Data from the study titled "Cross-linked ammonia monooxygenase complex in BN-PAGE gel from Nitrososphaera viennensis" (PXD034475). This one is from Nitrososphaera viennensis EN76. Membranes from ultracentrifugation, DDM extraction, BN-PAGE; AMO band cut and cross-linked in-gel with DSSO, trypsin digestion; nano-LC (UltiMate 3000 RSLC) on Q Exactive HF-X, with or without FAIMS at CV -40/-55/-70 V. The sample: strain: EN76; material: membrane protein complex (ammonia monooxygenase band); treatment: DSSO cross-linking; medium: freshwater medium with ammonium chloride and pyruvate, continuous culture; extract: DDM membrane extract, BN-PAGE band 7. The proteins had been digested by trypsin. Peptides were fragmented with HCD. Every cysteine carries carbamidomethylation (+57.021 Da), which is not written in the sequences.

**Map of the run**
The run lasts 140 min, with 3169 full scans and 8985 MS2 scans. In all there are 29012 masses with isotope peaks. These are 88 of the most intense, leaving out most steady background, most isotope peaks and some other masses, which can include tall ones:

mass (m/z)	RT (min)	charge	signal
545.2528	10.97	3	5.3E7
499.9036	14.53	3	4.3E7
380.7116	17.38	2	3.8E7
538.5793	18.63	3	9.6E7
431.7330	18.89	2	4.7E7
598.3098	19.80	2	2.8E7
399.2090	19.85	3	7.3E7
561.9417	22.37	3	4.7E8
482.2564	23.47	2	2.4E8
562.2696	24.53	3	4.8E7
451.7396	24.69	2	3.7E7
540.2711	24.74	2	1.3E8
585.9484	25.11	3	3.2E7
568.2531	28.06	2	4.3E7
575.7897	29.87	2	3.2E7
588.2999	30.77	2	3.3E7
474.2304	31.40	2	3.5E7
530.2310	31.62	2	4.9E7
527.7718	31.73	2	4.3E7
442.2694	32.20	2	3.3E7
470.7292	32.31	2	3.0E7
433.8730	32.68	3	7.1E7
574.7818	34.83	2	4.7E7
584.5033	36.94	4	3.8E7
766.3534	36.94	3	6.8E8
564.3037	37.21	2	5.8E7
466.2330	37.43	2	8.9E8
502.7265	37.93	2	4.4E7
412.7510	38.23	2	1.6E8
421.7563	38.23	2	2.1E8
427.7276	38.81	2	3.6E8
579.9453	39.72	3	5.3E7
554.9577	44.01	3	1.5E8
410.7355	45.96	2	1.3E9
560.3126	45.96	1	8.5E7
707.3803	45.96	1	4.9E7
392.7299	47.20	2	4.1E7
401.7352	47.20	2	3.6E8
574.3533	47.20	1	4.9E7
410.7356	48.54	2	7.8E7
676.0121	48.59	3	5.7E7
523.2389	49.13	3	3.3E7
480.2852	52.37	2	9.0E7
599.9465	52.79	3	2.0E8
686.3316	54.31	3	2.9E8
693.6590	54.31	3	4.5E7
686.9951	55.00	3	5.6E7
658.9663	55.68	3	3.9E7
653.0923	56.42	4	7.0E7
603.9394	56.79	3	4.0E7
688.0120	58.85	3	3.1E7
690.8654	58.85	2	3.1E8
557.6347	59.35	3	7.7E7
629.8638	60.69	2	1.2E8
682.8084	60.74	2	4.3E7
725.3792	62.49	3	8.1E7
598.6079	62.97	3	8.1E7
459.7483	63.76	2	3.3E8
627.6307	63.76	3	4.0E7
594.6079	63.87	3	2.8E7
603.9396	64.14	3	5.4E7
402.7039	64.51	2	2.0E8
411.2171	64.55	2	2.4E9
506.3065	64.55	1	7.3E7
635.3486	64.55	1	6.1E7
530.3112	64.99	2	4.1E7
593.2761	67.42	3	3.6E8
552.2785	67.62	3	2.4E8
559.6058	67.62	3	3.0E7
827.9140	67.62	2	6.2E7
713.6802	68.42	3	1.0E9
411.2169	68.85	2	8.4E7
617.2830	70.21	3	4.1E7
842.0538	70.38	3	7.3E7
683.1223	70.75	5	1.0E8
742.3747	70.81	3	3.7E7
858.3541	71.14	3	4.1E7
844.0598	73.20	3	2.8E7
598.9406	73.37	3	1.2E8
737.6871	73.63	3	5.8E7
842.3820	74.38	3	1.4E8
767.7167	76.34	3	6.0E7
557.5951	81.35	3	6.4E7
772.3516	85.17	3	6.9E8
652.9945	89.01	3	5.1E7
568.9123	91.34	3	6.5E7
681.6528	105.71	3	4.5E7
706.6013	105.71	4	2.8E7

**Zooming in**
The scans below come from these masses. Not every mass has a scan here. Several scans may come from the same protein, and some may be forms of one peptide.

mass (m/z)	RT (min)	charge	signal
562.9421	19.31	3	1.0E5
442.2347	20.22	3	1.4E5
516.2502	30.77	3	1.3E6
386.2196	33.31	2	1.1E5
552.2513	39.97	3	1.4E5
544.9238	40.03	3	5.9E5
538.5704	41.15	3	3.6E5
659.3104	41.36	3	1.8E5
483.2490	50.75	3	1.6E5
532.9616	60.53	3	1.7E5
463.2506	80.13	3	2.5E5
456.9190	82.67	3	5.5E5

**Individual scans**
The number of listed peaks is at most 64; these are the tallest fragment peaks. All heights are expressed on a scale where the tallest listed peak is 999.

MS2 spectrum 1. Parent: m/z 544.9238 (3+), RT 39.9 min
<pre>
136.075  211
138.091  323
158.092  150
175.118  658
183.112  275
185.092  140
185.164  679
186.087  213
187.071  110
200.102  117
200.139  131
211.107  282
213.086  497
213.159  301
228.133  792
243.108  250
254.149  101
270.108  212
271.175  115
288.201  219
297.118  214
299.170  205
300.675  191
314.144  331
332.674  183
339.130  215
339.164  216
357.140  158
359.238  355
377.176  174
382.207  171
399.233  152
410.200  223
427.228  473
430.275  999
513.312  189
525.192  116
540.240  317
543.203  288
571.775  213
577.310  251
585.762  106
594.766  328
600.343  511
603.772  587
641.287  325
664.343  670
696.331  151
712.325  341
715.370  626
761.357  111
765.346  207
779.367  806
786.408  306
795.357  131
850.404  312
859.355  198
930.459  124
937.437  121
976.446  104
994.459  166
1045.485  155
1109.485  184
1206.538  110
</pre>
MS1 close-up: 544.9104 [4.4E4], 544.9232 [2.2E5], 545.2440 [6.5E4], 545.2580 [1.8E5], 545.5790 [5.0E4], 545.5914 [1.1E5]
Labelled peaks: 175.118: y1 +R, 288.201: y2 +L, 359.238: y3 +A, 430.275: y4 +A, 577.310: y5 +M[Oxidation], 664.343: y6 +S, 332.674: y6 2+, 779.367: y7 +D, 850.404: y8 +A, 937.437: y9 +S, 994.459: y10 +G, 1109.485: y11 +D, 1206.538: y12 +P, 603.772: y12 2+, 228.133: b2 +LN, 299.170: b3 +A, 427.228: b5 +GA, 696.331: b8 +PDG, 158.092: y1-NH3, 513.312: y5-CH4SO, 600.343: y6-CH4SO, 300.675: y6-CH4SO 2+, 715.370: y7-CH4SO, 761.357: y7-H2O, 786.408: y8-CH4SO, 930.459: y10-CH4SO, 976.446: y10-H2O, 1045.485: y11-CH4SO, 571.775: y12-CH4SO 2+, 594.766: y12-H2O 2+, 211.107: b2-NH3, 339.164: b4-NH3, 410.200: b5-NH3, 765.346: b9-H2O, 200.139: a2, 271.175: a3, 399.233: a5, 185.092: int(PD-CO), 186.087: int(NA), 187.071: int(AD), 200.102: int(AGA), 213.086: int(PD), 243.108: int(NAG), 270.108: int(PDG), 314.144: int(NAGA), 357.140: int(PDGS), 543.203: int(PDGSAD)
Proposed peptide: LNAGAPDGSADSM[Oxidation]AALR (0.99)

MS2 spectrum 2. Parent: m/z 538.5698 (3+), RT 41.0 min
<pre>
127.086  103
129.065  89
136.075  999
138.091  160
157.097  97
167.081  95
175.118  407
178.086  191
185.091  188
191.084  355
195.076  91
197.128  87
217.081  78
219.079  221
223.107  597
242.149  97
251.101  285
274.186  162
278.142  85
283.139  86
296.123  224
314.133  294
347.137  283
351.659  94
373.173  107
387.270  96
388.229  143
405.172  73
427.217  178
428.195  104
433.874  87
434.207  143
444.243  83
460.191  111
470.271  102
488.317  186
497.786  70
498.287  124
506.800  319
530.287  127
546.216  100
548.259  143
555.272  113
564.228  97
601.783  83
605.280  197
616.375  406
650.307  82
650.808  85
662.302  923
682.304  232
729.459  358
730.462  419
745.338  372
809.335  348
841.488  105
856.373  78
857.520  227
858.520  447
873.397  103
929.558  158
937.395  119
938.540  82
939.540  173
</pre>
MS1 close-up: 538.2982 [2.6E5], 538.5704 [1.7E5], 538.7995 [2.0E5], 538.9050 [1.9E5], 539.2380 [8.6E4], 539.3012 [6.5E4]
Labelled peaks: 175.118: y1 +R, 274.186: y2 +V, 388.229: y3 +N, 548.259: y4 +C, 605.280: y5 +G, 662.302: y6 +G, 809.335: y7 +M[Oxidation], 405.172: y7 2+, 937.395: y8 +Q, 682.304: y12 2+, 251.101: b2 +YS, 564.228: b5 +PSE, 745.338: y7-CH4SO, 373.173: y7-CH4SO 2+, 873.397: y8-CH4SO, 650.307: y12-CH4SO 2+, 546.216: b5-H2O, 223.107: a2, 296.123: int(PSE-H2O), 314.133: int(PSE), 427.217: int(PSEL), 555.272: int(PSELQ), 136.075: imm Y, 650.808: y12-CH4SO 2+ isotope
Proposed peptide: YSPSELQM[Oxidation]GGCNVR (0.99)

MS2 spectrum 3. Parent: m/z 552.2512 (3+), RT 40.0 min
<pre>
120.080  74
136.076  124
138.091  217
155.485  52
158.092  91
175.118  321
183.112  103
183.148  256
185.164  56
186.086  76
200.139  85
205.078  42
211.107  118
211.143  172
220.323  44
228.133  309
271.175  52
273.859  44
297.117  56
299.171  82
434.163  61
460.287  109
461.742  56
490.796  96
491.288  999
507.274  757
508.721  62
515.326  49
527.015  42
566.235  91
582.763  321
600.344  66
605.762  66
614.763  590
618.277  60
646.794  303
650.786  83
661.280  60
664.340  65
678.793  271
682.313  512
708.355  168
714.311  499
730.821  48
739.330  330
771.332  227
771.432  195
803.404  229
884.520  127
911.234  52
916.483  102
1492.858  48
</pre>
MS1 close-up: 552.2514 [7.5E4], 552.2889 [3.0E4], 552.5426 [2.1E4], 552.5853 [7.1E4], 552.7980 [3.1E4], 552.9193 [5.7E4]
Relative to scan 1, the neutral mass is about 21.98 Da heavier. Recurring here: that scan's b2, b3, y1 and y6. Shifted by that mass, divided by the ion's charge: scan 1's y12 2+ to 614.763.
Labelled peaks: 175.118: y1 +R, 664.340: y6, 508.721: y10 2+, 566.235: y11 2+ +D, 614.763: y12 2+ +P, 678.793: y14 2+ +GA, 714.311: y15 2+ +A, 771.332: y16 2+ +N, 228.133: b2 +LN, 299.171: b3 +A, 158.092: y1-NH3, 600.344: y6-CH4SO, 582.763: y12-CH4SO 2+, 605.762: y12-H2O 2+, 646.794: y14-CH4SO 2+, 682.313: y15-CH4SO 2+, 739.330: y16-CH4SO 2+, 211.107: b2-NH3, 200.139: a2, 271.175: a3
Proposed peptide: LNAGAPDGSADSM[Oxidation]AALR with a sodium ion in place of a proton (+21.982 Da); the site is not settled (0.90)

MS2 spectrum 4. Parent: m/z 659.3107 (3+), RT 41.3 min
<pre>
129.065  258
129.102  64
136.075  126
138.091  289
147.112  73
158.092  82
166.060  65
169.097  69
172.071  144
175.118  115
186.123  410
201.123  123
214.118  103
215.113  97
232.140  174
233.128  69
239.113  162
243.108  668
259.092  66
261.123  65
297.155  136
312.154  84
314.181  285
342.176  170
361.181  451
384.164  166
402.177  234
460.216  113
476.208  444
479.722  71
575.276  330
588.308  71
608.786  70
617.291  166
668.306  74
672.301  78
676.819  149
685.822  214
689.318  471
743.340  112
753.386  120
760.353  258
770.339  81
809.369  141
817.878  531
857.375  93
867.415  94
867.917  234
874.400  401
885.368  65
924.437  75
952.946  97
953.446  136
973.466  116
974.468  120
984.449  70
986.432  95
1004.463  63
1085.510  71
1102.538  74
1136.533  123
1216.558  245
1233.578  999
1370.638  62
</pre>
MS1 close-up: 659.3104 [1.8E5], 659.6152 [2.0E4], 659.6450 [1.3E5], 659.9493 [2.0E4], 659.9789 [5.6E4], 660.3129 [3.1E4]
Labelled peaks: 175.118: y1 +R, 232.140: y2 +G, 361.181: y3 +E, 476.208: y4 +D, 575.276: y5 +V, 689.318: y6 +N, 760.353: y7 +A, 874.400: y8 +N, 973.466: y9 +V, 1136.533: y10 +Y, 1233.578: y11 +P, 617.291: y11 2+, 1370.638: y12 +H, 685.822: y12 2+, 817.878: y14 2+ +YT, 867.415: y15 2+ +V, 924.437: y16 2+ +N, 952.946: y17 2+ +G, 129.065: b2 +AG, 243.108: b3 +N, 342.176: b4 +V, 743.340: b7 +YTH, 1102.538: b10 +PYV, 1216.558: b11 +N, 608.786: b11 2+, 158.092: y1-NH3, 857.375: y8-NH3, 676.819: y12-H2O 2+, 809.369: y14-NH3 2+, 986.432: b9-NH3, 1085.510: b10-NH3, 215.113: a3, 314.181: a4, 172.071: int(GN), 186.123: int(NV-CO), 214.118: int(NV), 233.128: int(PY-CO), 239.113: int(TH), 261.123: int(PY), 384.164: int(YTH-H2O), 402.177: int(YTH), 136.075: imm Y, 953.446: y17 2+ isotope, 974.468: y9 isotope
Proposed peptide: AGNVYTHPYVNANVDEGR (0.99)

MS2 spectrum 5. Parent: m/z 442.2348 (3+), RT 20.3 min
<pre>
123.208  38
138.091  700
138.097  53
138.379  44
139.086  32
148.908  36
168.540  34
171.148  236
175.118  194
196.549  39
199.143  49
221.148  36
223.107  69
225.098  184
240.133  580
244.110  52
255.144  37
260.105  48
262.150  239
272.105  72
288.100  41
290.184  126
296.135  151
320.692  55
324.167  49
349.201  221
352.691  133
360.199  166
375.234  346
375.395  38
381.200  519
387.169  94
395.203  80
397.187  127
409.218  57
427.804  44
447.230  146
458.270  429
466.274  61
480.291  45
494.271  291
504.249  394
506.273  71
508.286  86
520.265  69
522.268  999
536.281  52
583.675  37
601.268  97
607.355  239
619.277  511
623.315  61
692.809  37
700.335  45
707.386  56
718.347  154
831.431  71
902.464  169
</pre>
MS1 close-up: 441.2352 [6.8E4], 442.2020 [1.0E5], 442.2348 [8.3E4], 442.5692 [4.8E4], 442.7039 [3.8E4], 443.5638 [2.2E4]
Labelled peaks: 175.118: y1 +R, 360.199: y3 +GQ, 447.230: y4 +S, 504.249: y5 +G, 619.277: y6 +D, 718.347: y7 +V, 831.431: y8 +I, 902.464: y9 +A, 520.265: y10 2+ +H, 199.143: b2 +VV, 494.271: b5 +SHA, 607.355: b6 +I, 601.268: y6-H2O, 700.335: y7-H2O, 171.148: a2, 466.274: a5, 296.135: int(SHA), 324.167: int(VSH), 395.203: int(VSHA), 409.218: int(SHAI)
Proposed peptide: VVSHAIVDGSGQR (0.99)

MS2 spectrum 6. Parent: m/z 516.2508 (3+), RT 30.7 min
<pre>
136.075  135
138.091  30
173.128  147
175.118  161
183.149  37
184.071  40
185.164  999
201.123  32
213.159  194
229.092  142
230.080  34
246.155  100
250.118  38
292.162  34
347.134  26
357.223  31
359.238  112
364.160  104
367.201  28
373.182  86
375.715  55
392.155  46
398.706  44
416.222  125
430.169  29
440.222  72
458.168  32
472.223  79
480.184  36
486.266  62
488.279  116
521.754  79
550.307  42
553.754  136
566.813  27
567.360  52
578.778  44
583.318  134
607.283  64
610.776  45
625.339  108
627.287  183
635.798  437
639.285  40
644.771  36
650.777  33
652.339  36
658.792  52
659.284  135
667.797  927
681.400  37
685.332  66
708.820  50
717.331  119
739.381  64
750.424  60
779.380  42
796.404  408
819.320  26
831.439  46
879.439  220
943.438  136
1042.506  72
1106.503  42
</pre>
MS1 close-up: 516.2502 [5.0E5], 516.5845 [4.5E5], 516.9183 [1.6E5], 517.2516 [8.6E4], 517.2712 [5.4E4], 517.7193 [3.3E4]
Labelled peaks: 175.118: y1 +R, 246.155: y2 +A, 359.238: y3 +L, 488.279: y4 +E, 625.339: y5 +H, 739.381: y6 +N, 796.404: y7 +G, 398.706: y7 2+, 943.438: y8 +M[Oxidation], 472.223: y8 2+, 1106.503: y9 +Y, 553.754: y9 2+, 610.776: y10 2+ +N, 639.285: y11 2+ +G, 667.797: y12 2+ +G, 717.331: y13 2+ +V, 213.159: b2 +LV, 779.380: y7-NH3, 879.439: y8-CH4SO, 440.222: y8-CH4SO 2+, 1042.506: y9-CH4SO, 521.754: y9-CH4SO 2+, 578.778: y10-CH4SO 2+, 607.283: y11-CH4SO 2+, 635.798: y12-CH4SO 2+, 658.792: y12-H2O 2+, 659.284: y12-NH3 2+, 685.332: y13-CH4SO 2+, 708.820: y13-NH3 2+, 185.164: a2, 229.092: int(GGN), 392.155: int(GGNY), 136.075: imm Y
Proposed peptide: LVGGNYM[Oxidation]GNHELAR (0.99)

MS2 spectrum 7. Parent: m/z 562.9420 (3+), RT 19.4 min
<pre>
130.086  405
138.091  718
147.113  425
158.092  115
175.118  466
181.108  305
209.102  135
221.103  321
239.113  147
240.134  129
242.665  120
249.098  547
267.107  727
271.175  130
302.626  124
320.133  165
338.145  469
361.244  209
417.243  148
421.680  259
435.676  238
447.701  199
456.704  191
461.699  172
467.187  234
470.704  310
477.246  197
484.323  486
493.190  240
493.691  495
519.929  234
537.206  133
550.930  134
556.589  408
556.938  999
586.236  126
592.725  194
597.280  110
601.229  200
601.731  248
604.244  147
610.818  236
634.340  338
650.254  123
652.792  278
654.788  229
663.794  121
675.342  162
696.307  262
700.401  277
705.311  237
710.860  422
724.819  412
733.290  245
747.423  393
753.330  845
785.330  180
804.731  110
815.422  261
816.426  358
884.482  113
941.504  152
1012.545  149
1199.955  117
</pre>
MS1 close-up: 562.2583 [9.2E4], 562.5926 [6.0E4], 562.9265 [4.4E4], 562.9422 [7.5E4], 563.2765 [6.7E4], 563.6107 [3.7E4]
Labelled peaks: 147.113: y1 +K, 361.244: y3 +TI, 634.340: y6 +SAD, 747.423: y7 +L, 884.482: y8 +H, 941.504: y9 +G, 1012.545: y10 +A, 610.818: y12 2+ +HA, 675.342: y13 2+ +E, 710.860: y14 2+ +A, 519.929: y15 3+ +H, 267.107: b2 +EH, 338.145: b3 +A, 467.187: b4 +E, 604.244: b5 +H, 302.626: b5 2+, 470.704: b9 2+, 663.794: b13 2+, 130.086: y1-NH3, 249.098: b2-H2O, 320.133: b3-H2O, 586.236: b5-H2O, 785.330: b8-H2O, 461.699: b9-H2O 2+, 597.280: b12-H2O 2+, 654.788: b13-H2O 2+, 705.311: b14-H2O 2+, 239.113: a2, 556.938: prec-H2O 3+, 181.108: int(HA-CO), 209.102: int(HA)
Proposed peptide: EHAEHAAGHLSADTIK (0.99)

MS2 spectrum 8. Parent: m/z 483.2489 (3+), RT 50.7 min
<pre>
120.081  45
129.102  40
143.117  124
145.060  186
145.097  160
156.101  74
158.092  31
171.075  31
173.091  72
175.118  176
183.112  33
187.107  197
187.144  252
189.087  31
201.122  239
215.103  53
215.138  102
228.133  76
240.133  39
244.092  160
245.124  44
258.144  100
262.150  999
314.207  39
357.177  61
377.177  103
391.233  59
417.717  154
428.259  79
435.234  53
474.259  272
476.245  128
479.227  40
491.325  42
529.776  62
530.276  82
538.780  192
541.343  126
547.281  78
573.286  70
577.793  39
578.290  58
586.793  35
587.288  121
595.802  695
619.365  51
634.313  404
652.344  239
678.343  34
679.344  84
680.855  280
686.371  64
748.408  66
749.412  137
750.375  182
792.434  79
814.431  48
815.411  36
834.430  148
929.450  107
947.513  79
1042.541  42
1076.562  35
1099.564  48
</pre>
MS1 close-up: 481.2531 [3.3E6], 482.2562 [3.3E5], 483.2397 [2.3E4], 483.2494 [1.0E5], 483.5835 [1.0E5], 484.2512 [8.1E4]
Labelled peaks: 175.118: y1 +R, 262.150: y2 +S, 377.177: y3 +D, 476.245: y4 +V, 547.281: y5 +A, 634.313: y6 +S, 834.430: y7 +K[Lactyl], 417.717: y7 2+, 947.513: y8 +L, 474.259: y8 2+, 1076.562: y9 +E, 538.780: y9 2+, 595.802: y10 2+ +N, 652.344: y11 2+ +L, 435.234: y11 3+, 680.855: y12 2+ +G, 145.060: b2 +SG, 258.144: b3 +L, 814.431: b7, 158.092: y1-NH3, 245.124: y2-NH3, 529.776: y9-H2O 2+, 586.793: y10-H2O 2+, 587.288: y10-NH3 2+, 240.133: b3-H2O, 187.107: int(VD-CO), 215.103: int(VD), 228.133: int(LN), 244.092: int(NE), 314.207: int(LK[Lactyl]), 357.177: int(LNE), 530.276: int(ELK[Lactyl]S)
Proposed peptide: SGLNELK[Lactyl]SAVDSR (0.50); or something unlisted (0.50)

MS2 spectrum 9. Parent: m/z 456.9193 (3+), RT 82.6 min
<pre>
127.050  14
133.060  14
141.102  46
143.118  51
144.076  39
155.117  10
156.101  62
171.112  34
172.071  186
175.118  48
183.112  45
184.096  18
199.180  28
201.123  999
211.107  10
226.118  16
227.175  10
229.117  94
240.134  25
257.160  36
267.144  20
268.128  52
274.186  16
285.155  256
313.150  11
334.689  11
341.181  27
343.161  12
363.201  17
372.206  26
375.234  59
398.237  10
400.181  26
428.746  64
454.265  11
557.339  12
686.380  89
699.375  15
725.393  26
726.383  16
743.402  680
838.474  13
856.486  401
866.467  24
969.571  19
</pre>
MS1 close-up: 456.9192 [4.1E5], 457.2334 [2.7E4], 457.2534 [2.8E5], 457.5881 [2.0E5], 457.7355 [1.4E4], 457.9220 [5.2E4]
Labelled peaks: 175.118: y1 +R, 274.186: y2 +V, 375.234: y3 +T, 557.339: y5 +T[Dehydrated]V, 686.380: y6 +E, 743.402: y7 +G, 372.206: y7 2+, 856.486: y8 +L, 428.746: y8 2+, 969.571: y9 +L, 229.117: b2 +DI, 343.161: b3 +N, 400.181: b4 +G, 257.160: y2-NH3, 334.689: y6-H2O 2+, 725.393: y7-H2O, 726.383: y7-NH3, 363.201: y7-H2O 2+, 838.474: y8-H2O, 211.107: b2-H2O, 201.123: a2, 143.118: int(GL-CO), 144.076: int(NG-CO), 155.117: int(T[Dehydrated]V-CO), 171.112: int(GL), 172.071: int(NG), 183.112: int(T[Dehydrated]V), 199.180: int(LL-CO), 227.175: int(LL), 285.155: int(ING), 398.237: int(INGL)
Proposed peptide: DINGLLGET[Dehydrated]VTVR (0.75); or DINGLLGE[Dehydrated]TVTVR (0.10); or something unlisted (0.15)
The site of the modification is ambiguous.

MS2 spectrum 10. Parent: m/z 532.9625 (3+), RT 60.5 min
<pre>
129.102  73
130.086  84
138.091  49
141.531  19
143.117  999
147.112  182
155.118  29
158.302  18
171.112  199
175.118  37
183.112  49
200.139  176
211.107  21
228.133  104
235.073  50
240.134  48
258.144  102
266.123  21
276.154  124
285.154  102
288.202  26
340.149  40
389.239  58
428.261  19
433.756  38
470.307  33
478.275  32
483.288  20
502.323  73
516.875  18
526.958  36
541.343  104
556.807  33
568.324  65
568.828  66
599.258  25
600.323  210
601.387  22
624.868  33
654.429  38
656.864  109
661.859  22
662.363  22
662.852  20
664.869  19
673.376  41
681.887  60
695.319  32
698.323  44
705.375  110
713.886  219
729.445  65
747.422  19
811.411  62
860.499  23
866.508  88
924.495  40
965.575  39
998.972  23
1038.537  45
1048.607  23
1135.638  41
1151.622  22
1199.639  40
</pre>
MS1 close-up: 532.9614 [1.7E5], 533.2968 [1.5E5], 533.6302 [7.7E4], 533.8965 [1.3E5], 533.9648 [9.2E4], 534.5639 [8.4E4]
Labelled peaks: 147.112: y1 +K, 276.154: y2 +E, 389.239: y3 +I, 502.323: y4 +L, 601.387: y5 +V, 729.445: y6 +Q, 866.508: y7 +H, 433.756: y7 2+, 965.575: y8 +V, 483.288: y8 2+, 556.807: y9 2+ +M[Oxidation], 1199.639: y10 +S, 600.323: y10 2+, 656.864: y11 2+ +L, 713.886: y12 2+ +N, 171.112: b2 +GL, 285.154: b3 +N, 129.102: y1-H2O, 130.086: y1-NH3, 258.144: y2-H2O, 1048.607: y9-CH4SO, 1135.638: y10-CH4SO, 568.324: y10-CH4SO 2+, 624.868: y11-CH4SO 2+, 681.887: y12-CH4SO 2+, 705.375: y12-NH3 2+, 143.117: a2, 526.958: prec-H2O 3+, 200.139: int(LN-CO), 228.133: int(LN), 235.073: int(SM[Oxidation]), 266.123: int(HQ), 478.275: int(HQVL), 568.828: y10-CH4SO 2+ isotope
Proposed peptide: GLNLSM[Oxidation]VHQVLIEK (0.99)

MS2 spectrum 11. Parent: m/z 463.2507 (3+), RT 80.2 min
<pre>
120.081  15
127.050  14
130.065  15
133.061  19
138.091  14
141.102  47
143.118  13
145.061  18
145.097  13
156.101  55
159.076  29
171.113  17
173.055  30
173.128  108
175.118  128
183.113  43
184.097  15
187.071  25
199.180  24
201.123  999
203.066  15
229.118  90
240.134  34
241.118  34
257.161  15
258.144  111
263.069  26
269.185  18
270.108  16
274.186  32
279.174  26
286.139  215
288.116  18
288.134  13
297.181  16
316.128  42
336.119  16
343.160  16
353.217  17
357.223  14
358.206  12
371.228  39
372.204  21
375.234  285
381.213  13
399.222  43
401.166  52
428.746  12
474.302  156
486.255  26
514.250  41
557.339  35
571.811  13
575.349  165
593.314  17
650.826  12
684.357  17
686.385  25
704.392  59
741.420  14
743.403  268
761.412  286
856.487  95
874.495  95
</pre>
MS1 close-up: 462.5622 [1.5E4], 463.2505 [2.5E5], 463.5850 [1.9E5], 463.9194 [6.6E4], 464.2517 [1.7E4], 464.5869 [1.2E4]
Labelled peaks: 175.118: y1 +R, 274.186: y2 +V, 375.234: y3 +T, 474.302: y4 +V, 575.349: y5 +T, 704.392: y6 +E, 761.412: y7 +G, 381.213: y7 2+, 874.495: y8 +L, 229.118: b2 +DI, 401.166: b4 +N[Deamidated]G, 514.250: b5 +L, 684.357: b7 +LG, 257.161: y2-NH3, 357.223: y3-H2O, 358.206: y3-NH3, 557.339: y5-H2O, 279.174: y5-H2O 2+, 686.385: y6-H2O, 743.403: y7-H2O, 372.204: y7-H2O 2+, 856.487: y8-H2O, 428.746: y8-H2O 2+, 201.123: a2, 486.255: a5, 143.118: int(GL-CO), 145.061: int(N[Deamidated]G-CO), 159.076: int(GE-CO), 171.113: int(GL), 173.055: int(N[Deamidated]G), 187.071: int(GE), 270.108: int(GET-H2O), 286.139: int(IN[Deamidated]G), 288.116: int(GET), 399.222: int(IN[Deamidated]GL)
Proposed peptide: DIN[Deamidated]GLLGETVTVR (0.85); or something unlisted (0.15)

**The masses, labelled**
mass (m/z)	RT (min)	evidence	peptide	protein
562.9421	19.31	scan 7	EHAEHAAGHLSADTIK	Uncharacterized protein (A0A060HK41)
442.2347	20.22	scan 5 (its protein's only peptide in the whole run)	VVSHAIVDGSGQR	Uncharacterized protein (A0A060HSF4) (rests on one peptide)
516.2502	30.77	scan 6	LVGGNYM[Oxidation]GNHELAR	Uncharacterized protein (A0A060HK41)
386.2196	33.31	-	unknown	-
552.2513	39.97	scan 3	LNAGAPDGSADSM[Oxidation]AALR plus a sodium ion in place of a proton (+21.982 Da), site not determined	Uncharacterized protein (A0A060HK41)
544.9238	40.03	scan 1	LNAGAPDGSADSM[Oxidation]AALR	Uncharacterized protein (A0A060HK41)
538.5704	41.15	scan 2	YSPSELQM[Oxidation]GGCNVR	Putative secreted metalloprotease (A0A060HEA4)
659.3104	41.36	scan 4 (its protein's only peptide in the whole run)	AGNVYTHPYVNANVDEGR	Putative SAM-dependent methyltransferase (A0A060HRS8) (rests on one peptide)
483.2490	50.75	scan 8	SGLNELK[Lactyl]SAVDSR (only a guess)	Uncharacterized protein (A0A060HK41), if the peptide is right
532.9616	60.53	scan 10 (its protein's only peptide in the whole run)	GLNLSM[Oxidation]VHQVLIEK	carB (rests on one peptide)
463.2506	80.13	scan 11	DIN[Deamidated]GLLGETVTVR	Uncharacterized protein (A0A060HK41)
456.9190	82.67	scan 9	DINGLLGET[Dehydrated]VTVR (site uncertain)	Uncharacterized protein (A0A060HK41)

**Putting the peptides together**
- Scans 1, 3, 6, 7, 9 and 11: 4 peptides of Uncharacterized protein (NVIE_014250, A0A060HK41). These scans cover residues 55-84, 123-135 and 217-233 of its 301 residues. Scan 8 may belong here too.